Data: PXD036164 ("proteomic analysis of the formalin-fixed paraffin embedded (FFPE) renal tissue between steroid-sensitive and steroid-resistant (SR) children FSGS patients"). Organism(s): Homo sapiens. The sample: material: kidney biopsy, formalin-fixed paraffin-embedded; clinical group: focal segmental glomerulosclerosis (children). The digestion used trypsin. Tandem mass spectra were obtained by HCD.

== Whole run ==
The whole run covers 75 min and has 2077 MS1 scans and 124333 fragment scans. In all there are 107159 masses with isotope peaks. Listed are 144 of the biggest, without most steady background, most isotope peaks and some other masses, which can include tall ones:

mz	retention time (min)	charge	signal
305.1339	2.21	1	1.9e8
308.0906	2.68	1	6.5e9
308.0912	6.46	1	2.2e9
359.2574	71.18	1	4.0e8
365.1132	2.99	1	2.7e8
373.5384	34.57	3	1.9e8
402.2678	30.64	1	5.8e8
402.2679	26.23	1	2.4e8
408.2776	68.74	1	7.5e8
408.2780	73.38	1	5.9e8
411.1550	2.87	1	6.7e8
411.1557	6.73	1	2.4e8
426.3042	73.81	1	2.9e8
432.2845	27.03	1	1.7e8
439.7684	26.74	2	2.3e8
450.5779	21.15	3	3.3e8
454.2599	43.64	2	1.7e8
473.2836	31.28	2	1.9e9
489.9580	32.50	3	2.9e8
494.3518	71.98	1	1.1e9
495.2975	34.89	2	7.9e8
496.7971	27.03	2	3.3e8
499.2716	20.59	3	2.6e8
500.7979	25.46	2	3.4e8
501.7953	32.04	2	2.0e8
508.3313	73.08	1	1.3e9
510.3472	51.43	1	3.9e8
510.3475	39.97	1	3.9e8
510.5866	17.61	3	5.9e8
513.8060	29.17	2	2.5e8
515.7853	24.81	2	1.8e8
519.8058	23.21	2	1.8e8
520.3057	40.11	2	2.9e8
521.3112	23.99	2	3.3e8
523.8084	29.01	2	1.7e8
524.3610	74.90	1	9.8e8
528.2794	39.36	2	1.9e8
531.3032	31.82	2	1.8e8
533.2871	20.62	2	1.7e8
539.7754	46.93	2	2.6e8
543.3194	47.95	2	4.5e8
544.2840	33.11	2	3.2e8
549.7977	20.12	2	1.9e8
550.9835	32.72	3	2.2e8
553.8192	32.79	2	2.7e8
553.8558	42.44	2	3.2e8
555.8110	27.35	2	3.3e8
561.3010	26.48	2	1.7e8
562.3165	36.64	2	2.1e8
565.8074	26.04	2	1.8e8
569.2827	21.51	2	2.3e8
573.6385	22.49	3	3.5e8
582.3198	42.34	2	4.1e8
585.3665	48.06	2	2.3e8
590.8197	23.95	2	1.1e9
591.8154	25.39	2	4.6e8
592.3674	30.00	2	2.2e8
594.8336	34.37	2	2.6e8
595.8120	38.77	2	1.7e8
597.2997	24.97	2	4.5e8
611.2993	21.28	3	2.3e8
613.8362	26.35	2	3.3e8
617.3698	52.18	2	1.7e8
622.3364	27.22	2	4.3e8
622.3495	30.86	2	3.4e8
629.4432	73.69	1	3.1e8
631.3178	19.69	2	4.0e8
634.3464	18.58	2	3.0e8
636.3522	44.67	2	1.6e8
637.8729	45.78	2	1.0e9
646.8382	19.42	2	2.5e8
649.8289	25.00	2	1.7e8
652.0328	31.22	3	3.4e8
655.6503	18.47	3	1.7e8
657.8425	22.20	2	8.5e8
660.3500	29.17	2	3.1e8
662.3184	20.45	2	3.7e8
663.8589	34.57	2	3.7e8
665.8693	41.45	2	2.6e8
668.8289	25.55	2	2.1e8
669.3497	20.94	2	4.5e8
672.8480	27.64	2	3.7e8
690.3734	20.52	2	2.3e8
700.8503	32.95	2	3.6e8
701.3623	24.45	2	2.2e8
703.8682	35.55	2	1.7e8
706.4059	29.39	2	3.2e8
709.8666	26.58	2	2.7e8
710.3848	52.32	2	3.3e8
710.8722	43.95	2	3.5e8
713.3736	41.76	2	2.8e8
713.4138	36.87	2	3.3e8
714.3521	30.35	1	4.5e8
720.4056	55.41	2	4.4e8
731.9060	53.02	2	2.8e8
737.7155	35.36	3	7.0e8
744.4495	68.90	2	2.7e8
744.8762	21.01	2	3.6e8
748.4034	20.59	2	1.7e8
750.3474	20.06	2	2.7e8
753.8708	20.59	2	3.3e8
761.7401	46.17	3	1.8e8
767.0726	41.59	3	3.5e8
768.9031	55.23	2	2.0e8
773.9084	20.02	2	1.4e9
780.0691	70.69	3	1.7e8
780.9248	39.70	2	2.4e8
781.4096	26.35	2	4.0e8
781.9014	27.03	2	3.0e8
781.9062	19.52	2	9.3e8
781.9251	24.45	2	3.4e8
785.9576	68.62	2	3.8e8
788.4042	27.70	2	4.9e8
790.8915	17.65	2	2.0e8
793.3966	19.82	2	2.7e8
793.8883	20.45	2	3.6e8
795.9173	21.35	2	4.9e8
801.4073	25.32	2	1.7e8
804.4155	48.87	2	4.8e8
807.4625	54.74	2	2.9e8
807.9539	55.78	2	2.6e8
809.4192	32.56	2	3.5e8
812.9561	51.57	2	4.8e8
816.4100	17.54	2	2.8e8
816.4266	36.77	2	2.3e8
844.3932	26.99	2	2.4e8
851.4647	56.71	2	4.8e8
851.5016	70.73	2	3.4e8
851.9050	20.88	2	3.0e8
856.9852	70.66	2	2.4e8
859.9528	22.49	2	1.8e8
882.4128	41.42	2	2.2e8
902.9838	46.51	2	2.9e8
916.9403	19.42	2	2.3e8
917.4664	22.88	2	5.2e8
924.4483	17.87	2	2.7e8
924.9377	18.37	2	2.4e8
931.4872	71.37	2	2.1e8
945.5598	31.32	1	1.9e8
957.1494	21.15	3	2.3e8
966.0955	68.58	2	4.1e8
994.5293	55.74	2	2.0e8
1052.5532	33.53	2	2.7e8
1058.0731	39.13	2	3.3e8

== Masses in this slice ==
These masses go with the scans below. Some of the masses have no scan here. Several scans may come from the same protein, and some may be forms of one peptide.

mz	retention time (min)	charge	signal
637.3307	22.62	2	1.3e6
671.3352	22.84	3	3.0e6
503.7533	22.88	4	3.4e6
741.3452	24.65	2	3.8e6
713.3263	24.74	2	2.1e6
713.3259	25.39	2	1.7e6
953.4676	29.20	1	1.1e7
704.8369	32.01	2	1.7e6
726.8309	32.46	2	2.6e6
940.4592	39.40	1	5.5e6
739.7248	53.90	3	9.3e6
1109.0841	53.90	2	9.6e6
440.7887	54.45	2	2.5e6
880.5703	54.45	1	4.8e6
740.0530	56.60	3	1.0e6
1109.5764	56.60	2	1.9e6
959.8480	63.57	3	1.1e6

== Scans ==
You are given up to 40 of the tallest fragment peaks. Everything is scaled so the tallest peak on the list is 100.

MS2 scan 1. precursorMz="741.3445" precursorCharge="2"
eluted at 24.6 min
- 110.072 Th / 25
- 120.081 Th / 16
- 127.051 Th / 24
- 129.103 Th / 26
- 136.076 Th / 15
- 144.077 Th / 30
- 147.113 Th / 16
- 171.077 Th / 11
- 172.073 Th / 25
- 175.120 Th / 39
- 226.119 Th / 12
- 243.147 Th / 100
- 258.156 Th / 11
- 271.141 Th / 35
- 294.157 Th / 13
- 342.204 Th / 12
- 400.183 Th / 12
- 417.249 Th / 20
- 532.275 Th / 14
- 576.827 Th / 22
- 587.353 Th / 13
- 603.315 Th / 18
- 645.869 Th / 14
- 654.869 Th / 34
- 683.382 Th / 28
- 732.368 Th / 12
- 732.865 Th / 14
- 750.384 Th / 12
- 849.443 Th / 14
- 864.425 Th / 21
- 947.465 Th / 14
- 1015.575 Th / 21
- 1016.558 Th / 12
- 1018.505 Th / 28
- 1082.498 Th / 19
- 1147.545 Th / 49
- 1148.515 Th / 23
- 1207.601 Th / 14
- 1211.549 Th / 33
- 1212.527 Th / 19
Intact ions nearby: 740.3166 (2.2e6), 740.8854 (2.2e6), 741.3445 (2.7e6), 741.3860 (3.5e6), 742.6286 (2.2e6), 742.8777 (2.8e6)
Matched peaks: y1 +R (175.12) | y3 +IE (417.25) | y4 +D (532.28) | y5 +A (603.32) | y6 +F (750.38) | y7 +N (864.43) | y9 +AM[Oxidation] (1082.50) | y10 +E (1211.55) | b1 +[Carbamidomethyl]-N (172.07) | b2 +V (271.14) | b3 +E (400.18) | y6-18 (732.37) | y8-64 (947.47) | y9-64 (1018.51) | y10-64 (1147.55) | a1 (144.08) | a2 (243.15) | immonium F (120.08)
Plausible peptides:
- [Carbamidomethyl]-NVEAM[Oxidation]NFADIER (90%)
Source protein: Dihydrolipoyllysine-residue succinyltransferase component of 2-oxoglutarate dehydrogenase complex, mitochondrial (DLST, P36957)

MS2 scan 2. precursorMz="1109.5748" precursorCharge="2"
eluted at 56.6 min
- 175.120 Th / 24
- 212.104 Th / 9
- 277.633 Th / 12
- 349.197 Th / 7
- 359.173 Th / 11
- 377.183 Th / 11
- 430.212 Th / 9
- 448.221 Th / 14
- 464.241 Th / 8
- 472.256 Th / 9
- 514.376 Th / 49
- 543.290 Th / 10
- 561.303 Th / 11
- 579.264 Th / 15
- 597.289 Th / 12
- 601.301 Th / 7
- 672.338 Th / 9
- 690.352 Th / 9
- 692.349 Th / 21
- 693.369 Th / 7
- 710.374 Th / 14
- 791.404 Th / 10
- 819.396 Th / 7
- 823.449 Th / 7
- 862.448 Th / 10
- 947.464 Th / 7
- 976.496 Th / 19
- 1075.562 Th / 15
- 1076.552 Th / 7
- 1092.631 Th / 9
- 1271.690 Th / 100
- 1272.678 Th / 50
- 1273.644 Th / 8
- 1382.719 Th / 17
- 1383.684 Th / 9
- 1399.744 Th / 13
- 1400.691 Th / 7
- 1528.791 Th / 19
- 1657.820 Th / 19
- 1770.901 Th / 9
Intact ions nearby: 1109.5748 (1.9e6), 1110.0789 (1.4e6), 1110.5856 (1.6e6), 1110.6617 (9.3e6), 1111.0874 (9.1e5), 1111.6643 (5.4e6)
Matched peaks: y4 (464.24) | y5 +D (579.26) | y6 +I (692.35) | y7 +V (791.40) | y8 +A (862.45) | y9 +N (976.50) | y10 +V (1075.56) | y12 +PV (1271.69) | y13 +Q (1399.74) | y14 +E (1528.79) | y15 +Q[Deamidated] (1657.82) | y16 +L (1770.90) | b4 (377.18) | b5 +A (448.22) | b6 +L (561.30) | b7 +Q[Deamidated] (690.35) | b8 +E (819.40) | b9 +Q (947.46) | y13-17 (1382.72) | b3-18 (212.10) | b4-18 (359.17) | b5-18 (430.21) | b6-18 (543.29) | b7-18 (672.34)
Plausible peptides:
- ASAFALQ[Deamidated]EQPVVNAVIDDTTK (99%)
Source protein: Dihydrolipoyllysine-residue succinyltransferase component of 2-oxoglutarate dehydrogenase complex, mitochondrial (DLST, P36957)

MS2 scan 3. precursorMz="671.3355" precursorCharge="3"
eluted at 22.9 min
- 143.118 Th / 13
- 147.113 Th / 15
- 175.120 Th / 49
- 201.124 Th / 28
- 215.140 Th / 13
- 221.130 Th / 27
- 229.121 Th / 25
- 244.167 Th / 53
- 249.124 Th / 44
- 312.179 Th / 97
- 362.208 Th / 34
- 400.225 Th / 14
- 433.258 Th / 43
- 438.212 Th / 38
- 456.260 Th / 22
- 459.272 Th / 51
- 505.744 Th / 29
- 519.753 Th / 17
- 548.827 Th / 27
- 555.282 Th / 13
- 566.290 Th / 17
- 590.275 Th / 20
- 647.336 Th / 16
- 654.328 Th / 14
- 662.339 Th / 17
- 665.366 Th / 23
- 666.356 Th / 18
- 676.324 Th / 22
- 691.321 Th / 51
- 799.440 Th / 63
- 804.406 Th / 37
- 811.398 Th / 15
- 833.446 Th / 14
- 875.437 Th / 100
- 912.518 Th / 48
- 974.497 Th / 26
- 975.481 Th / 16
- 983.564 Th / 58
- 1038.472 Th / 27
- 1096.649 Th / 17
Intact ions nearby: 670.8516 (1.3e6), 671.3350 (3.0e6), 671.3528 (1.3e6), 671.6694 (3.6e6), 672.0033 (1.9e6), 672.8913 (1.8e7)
Matched peaks: y1 +R (175.12) | y2 +H (312.18) | y4 +YD (590.28) | y5 +T (691.32) | y6 +L (804.41) | y7 +A (875.44) | y8 +V (974.50) | b2 +VE (229.12) | b7^2+ (438.21) | b8 +Y (1038.47) | a2 (201.12)
Plausible peptides:
- VEVRPM[Oxidation]M[Oxidation]YVALTYDHR (99%)
Source protein: Dihydrolipoyllysine-residue succinyltransferase component of 2-oxoglutarate dehydrogenase complex, mitochondrial (DLST, P36957)

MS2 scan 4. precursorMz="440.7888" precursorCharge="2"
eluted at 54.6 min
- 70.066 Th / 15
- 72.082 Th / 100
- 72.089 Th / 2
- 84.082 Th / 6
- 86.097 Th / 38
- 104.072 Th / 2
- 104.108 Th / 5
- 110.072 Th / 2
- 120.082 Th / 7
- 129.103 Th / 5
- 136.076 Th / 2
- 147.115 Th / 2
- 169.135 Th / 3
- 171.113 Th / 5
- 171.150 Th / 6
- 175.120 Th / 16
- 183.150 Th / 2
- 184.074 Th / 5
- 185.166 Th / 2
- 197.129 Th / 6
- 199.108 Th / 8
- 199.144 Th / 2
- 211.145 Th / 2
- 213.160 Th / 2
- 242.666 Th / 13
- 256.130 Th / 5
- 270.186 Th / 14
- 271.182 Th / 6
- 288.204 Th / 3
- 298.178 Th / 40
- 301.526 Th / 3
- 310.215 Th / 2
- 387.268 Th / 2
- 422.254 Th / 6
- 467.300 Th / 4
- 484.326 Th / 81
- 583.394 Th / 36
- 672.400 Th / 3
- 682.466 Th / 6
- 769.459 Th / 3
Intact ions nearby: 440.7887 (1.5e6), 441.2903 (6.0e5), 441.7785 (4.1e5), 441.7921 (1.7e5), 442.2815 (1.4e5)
Matched peaks: y1 +R (175.12) | y2 +I (288.20) | y3 +V (387.27) | y4 +P (484.33) | y4^2+ (242.67) | y5 +V (583.39) | y6 +V (682.47) | b2 +[Formyl]-GL (199.11) | b3 +V (298.18) | y2-17 (271.18) | y4-17 (467.30) | a2 (171.11) | a3 (270.19) | VP-28 internal (169.14) | VV-28 internal (171.15) | LV-28 internal (185.17) | VP internal (197.13) | VV internal (199.14) | LV internal (213.16) | PVI internal (310.22) | immonium P (70.07) | immonium V (72.08) | immonium L/I (86.10)
Plausible peptides:
- [Formyl]-GLVVPVIR (90%)
Source protein: Dihydrolipoyllysine-residue succinyltransferase component of 2-oxoglutarate dehydrogenase complex, mitochondrial (DLST, P36957)

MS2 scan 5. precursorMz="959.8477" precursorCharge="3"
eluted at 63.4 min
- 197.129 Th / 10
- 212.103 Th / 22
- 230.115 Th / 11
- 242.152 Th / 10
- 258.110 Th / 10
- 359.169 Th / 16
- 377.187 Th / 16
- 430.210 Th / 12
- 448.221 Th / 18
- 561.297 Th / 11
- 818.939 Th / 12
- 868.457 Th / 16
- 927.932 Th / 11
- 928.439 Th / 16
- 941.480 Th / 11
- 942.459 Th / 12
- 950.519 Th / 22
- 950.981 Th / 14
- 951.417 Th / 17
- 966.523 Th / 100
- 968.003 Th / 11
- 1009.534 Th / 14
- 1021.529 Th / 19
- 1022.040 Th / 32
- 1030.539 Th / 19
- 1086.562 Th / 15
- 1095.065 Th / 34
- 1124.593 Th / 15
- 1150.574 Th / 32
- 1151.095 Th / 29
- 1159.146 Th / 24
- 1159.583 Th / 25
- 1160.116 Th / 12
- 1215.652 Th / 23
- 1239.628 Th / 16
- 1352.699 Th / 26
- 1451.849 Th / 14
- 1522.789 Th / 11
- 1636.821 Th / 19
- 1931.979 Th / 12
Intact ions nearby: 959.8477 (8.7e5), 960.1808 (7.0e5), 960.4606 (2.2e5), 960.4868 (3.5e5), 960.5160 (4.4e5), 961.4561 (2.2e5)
Matched peaks: none
Plausible peptides: no confident match

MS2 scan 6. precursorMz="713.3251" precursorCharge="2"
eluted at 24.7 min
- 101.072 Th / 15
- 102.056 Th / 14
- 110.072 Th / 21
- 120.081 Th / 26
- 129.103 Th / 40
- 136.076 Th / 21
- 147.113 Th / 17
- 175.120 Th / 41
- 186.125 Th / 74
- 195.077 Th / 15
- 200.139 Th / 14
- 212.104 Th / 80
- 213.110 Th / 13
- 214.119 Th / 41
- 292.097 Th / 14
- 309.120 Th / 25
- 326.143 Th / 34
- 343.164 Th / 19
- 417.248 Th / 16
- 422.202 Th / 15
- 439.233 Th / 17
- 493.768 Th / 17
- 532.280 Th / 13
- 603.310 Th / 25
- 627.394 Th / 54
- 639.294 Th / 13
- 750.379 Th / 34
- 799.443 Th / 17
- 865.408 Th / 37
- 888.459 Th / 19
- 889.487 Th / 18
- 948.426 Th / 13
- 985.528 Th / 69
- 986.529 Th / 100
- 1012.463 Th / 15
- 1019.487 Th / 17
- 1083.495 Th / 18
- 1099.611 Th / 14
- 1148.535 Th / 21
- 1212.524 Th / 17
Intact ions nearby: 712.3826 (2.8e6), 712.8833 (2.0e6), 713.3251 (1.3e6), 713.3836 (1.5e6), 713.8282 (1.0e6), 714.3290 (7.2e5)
Against scan 1, this peptide measures about 56.04 Da lighter. Recurring here: that scan's y1, y3, y4, y5 and y6.
Matched peaks: y1 +R (175.12) | y3 +IE (417.25) | y4 +D (532.28) | y5 +A (603.31) | y6 +F (750.38) | y7 +N[Deamidated] (865.41) | y9 +AM[Oxidation] (1083.50) | y10 +E (1212.52) | b2 +NV (214.12) | b3 +E (343.16) | y9-64 (1019.49) | y10-64 (1148.54) | a2 (186.13) | immonium E (102.06) | immonium F (120.08)
Plausible peptides:
- NVEAM[Oxidation]N[Deamidated]FADIER (99%)
Source protein: Dihydrolipoyllysine-residue succinyltransferase component of 2-oxoglutarate dehydrogenase complex, mitochondrial (DLST, P36957)

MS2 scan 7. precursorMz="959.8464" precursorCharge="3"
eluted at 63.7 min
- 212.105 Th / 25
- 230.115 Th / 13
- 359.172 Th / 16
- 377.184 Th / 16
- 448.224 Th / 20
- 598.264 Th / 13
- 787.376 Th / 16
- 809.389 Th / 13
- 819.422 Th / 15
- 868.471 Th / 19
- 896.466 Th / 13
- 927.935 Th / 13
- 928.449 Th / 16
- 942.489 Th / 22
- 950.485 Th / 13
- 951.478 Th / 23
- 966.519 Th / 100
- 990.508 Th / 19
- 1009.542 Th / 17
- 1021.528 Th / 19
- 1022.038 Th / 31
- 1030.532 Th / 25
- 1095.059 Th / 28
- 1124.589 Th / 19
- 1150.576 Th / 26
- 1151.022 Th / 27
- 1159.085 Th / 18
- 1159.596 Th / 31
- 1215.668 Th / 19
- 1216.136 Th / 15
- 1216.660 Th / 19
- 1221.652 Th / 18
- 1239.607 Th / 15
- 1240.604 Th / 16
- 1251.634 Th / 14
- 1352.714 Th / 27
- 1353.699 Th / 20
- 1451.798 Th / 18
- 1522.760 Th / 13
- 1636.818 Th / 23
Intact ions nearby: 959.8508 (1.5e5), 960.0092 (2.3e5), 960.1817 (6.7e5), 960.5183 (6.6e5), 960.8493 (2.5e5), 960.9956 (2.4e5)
Matched peaks: none
Plausible peptides: unassigned

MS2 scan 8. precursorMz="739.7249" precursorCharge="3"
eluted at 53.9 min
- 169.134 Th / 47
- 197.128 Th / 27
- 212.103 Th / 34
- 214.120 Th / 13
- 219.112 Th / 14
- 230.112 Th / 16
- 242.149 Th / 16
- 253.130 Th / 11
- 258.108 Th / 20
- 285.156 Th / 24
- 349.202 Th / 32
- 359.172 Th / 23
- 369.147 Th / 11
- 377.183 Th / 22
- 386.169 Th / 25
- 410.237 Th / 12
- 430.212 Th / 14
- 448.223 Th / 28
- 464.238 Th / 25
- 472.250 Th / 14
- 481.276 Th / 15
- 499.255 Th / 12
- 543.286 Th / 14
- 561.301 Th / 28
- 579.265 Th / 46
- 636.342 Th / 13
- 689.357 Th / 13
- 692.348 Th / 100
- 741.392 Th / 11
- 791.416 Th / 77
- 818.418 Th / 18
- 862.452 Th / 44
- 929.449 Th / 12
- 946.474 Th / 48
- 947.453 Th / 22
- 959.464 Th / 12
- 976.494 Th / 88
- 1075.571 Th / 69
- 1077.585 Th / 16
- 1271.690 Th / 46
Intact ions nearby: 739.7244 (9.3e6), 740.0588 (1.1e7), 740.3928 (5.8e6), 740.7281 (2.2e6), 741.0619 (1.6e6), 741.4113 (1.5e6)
Against scan 2, the neutral mass is about 0.98 Da lighter. Shared peaks include that scan's y4, y5, y6, y7, y8, y9, y10 and y12. Moved by the same mass: that scan's b7 to 689.36, b8 to 818.42, b9 to 946.47.
Matched peaks: y3 +TTK (349.20) | y4 +D (464.24) | y5 +D (579.27) | y6 +I (692.35) | y7 +V (791.42) | y8 +A (862.45) | y9 +N (976.49) | y10 +V (1075.57) | y12 +PV (1271.69) | y12^2+ (636.34) | b3 +ASA (230.11) | b4 +F (377.18) | b5 +A (448.22) | b6 +L (561.30) | b7 +Q (689.36) | b8 +E (818.42) | b9 +Q (946.47) | y9-17 (959.46) | b3-18 (212.10) | b4-18 (359.17) | b5-18 (430.21) | b6-18 (543.29) | b9-17 (929.45) | PV-28 internal (169.13) | PV internal (197.13) | VN internal (214.12) | AF internal (219.11) | LQ internal (242.15) | QE internal (258.11) | VNA internal (285.16) | QEQ internal (386.17) | PVVNA internal (481.28) | LQEQ internal (499.26)
Plausible peptides:
- ASAFALQEQPVVNAVIDDTTK (99%)
Source protein: Dihydrolipoyllysine-residue succinyltransferase component of 2-oxoglutarate dehydrogenase complex, mitochondrial (DLST, P36957)

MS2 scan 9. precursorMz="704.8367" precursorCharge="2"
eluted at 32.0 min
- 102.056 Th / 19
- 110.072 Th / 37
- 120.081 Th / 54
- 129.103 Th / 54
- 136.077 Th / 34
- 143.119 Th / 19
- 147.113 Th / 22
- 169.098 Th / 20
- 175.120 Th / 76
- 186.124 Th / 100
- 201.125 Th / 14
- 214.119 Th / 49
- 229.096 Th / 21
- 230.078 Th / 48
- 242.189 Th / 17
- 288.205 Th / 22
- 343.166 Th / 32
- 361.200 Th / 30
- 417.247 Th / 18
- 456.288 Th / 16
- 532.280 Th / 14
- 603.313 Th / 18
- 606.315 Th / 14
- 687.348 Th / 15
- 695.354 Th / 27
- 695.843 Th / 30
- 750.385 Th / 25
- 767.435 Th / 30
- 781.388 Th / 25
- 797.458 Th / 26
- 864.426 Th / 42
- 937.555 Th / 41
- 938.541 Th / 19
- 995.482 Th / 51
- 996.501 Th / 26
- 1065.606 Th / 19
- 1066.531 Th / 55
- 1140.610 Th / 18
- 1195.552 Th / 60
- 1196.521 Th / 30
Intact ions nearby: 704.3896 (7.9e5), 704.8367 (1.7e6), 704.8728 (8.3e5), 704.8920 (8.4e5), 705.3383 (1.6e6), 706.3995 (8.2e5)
Compared with scan 1, the neutral mass is about 73.02 Da lighter. Shared peaks include that scan's y1, y3, y4, y5, y6 and y7.
Matched peaks: y1 +R (175.12) | y3 +IE (417.25) | y4 +D (532.28) | y5 +A (603.31) | y6 +F (750.39) | y7 +N (864.43) | y8 +M (995.48) | y10 +EA (1195.55) | b2 +NV (214.12) | b3 +E (343.17) | a2 (186.12) | precursor-18^2+ (695.84) | immonium E (102.06) | immonium F (120.08)
Plausible peptides:
- NVEAMNFADIER (99%)
Source protein: Dihydrolipoyllysine-residue succinyltransferase component of 2-oxoglutarate dehydrogenase complex, mitochondrial (DLST, P36957)

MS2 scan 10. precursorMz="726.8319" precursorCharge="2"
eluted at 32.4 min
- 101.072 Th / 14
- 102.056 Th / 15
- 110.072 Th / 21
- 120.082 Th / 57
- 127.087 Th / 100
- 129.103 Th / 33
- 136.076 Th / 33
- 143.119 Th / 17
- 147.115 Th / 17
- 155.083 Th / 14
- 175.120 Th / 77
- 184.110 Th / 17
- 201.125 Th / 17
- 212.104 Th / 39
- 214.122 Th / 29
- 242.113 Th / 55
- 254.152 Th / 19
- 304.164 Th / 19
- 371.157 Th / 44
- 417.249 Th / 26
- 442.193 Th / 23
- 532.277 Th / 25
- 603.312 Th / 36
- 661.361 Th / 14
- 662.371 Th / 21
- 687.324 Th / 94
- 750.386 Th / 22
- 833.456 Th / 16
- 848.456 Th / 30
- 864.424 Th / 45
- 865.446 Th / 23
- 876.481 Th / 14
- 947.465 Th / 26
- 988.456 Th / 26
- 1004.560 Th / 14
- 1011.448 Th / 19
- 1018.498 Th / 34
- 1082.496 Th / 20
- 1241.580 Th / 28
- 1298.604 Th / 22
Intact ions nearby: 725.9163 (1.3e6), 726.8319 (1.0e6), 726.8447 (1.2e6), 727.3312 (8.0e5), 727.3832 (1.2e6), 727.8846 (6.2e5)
Relative to scan 1, this peptide measures about 29.03 Da lighter. The peaks in common include scan 1's y1, y3, y4, y5, y6, y7 and y9. Shifted by that mass: scan 1's b2 to 242.11, b3 to 371.16.
Matched peaks: y1 +R (175.12) | y2 +E (304.16) | y3 +I (417.25) | y4 +D (532.28) | y5 +A (603.31) | y6 +F (750.39) | y7 +N (864.42) | y8 +M[Oxidation] (1011.45) | y9 +A (1082.50) | b2 +[Formyl]-NV (242.11) | b3 +E (371.16) | b4 +A (442.19) | y8-64 (947.47) | y9-64 (1018.50) | a2 (214.12) | immonium E (102.06) | immonium F (120.08)
Plausible peptides:
- [Formyl]-NVEAM[Oxidation]NFADIER (90%)
Source protein: Dihydrolipoyllysine-residue succinyltransferase component of 2-oxoglutarate dehydrogenase complex, mitochondrial (DLST, P36957)

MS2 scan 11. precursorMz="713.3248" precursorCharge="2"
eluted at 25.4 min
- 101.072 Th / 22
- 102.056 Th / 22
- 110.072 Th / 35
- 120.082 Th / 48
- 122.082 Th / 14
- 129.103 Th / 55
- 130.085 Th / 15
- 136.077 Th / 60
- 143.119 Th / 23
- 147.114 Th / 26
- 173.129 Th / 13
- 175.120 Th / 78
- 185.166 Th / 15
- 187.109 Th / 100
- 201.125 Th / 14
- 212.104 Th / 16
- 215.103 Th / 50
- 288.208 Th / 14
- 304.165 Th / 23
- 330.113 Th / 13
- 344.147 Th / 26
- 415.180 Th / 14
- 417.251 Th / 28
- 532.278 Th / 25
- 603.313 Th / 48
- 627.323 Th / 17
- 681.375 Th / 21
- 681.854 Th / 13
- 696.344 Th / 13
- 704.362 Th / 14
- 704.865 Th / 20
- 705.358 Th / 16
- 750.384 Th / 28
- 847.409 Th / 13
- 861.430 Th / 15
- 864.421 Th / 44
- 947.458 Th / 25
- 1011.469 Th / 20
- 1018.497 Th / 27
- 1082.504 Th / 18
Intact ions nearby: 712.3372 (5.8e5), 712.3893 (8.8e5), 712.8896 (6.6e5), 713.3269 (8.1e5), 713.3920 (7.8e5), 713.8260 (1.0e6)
The same precursor as scan 6. A modification may sit on another residue here, which would move the fragments between the two sites. The peaks in common include scan 6's y1, y3, y4, y5 and y6.
Matched peaks: y1 +R (175.12) | y2 +E (304.17) | y3 +I (417.25) | y4 +D (532.28) | y5 +A (603.31) | y6 +F (750.38) | y7 +N (864.42) | y8 +M[Oxidation] (1011.47) | y9 +A (1082.50) | b2 +N[Deamidated]V (215.10) | b3 +E (344.15) | b4 +A (415.18) | y7-17 (847.41) | y9-64 (1018.50) | a2 (187.11) | immonium E (102.06) | immonium F (120.08)
Plausible peptides:
- N[Deamidated]VEAM[Oxidation]NFADIER (99%)
Source protein: Dihydrolipoyllysine-residue succinyltransferase component of 2-oxoglutarate dehydrogenase complex, mitochondrial (DLST, P36957)

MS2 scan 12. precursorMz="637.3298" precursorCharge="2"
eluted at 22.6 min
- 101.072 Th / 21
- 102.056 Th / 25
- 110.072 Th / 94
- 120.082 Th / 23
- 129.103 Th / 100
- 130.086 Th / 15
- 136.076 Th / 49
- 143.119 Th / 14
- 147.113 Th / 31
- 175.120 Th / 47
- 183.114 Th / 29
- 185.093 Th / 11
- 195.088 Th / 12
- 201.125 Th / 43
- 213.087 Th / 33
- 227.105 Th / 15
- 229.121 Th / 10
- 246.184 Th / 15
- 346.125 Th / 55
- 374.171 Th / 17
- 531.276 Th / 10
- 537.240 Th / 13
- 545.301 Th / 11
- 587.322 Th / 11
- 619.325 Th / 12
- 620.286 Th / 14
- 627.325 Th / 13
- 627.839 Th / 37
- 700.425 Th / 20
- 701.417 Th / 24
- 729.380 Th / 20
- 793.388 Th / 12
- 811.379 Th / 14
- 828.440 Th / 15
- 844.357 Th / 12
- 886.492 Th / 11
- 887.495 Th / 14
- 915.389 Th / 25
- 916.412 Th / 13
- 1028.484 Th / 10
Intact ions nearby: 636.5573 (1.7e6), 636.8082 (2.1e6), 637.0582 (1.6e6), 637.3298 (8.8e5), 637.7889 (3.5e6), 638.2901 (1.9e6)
Matched peaks: y1 +K (147.11) | y2 +V (246.18) | b2 +HG (195.09) | b7 (844.36) | b8 +A (915.39) | b9 +I (1028.48) | y1-18 (129.10) | y1-17 (130.09) | y9-18^2+ (531.28) | immonium E (102.06) | immonium H (110.07) | immonium Y (136.08)
Plausible peptides:
- HGEIDYEAIVK (99%)
Source protein: 26S proteasome regulatory subunit 10B (PSMC6, P62333)

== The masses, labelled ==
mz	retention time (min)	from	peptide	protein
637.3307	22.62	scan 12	HGEIDYEAIVK	PSMC6
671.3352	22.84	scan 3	VEVRPM[Oxidation]M[Oxidation]YVALTYDHR	DLST
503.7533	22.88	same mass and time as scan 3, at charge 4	VEVRPM[Oxidation]M[Oxidation]YVALTYDHR	DLST
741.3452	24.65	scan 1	[Carbamidomethyl]-NVEAM[Oxidation]NFADIER	DLST
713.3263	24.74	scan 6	NVEAM[Oxidation]N[Deamidated]FADIER	DLST
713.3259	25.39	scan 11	N[Deamidated]VEAM[Oxidation]NFADIER	DLST
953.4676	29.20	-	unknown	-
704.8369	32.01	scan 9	NVEAMNFADIER	DLST
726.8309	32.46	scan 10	[Formyl]-NVEAM[Oxidation]NFADIER	DLST
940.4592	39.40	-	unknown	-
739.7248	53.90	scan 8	ASAFALQEQPVVNAVIDDTTK	DLST
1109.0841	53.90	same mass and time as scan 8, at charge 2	ASAFALQEQPVVNAVIDDTTK	DLST
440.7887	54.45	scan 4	[Formyl]-GLVVPVIR	DLST
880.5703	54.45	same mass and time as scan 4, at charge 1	[Formyl]-GLVVPVIR	DLST
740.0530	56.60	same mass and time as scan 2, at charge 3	ASAFALQ[Deamidated]EQPVVNAVIDDTTK	DLST
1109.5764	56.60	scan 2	ASAFALQ[Deamidated]EQPVVNAVIDDTTK	DLST
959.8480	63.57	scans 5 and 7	unknown	-

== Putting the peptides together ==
- Scans 1, 2, 3, 4, 6, 8, 9, 10 and 11: 4 peptides of Dihydrolipoyllysine-residue succinyltransferase component of 2-oxoglutarate dehydrogenase complex, mitochondrial (DLST, P36957). These scans cover residues 287-307, 326-345 and 410-425 of its 453 residues.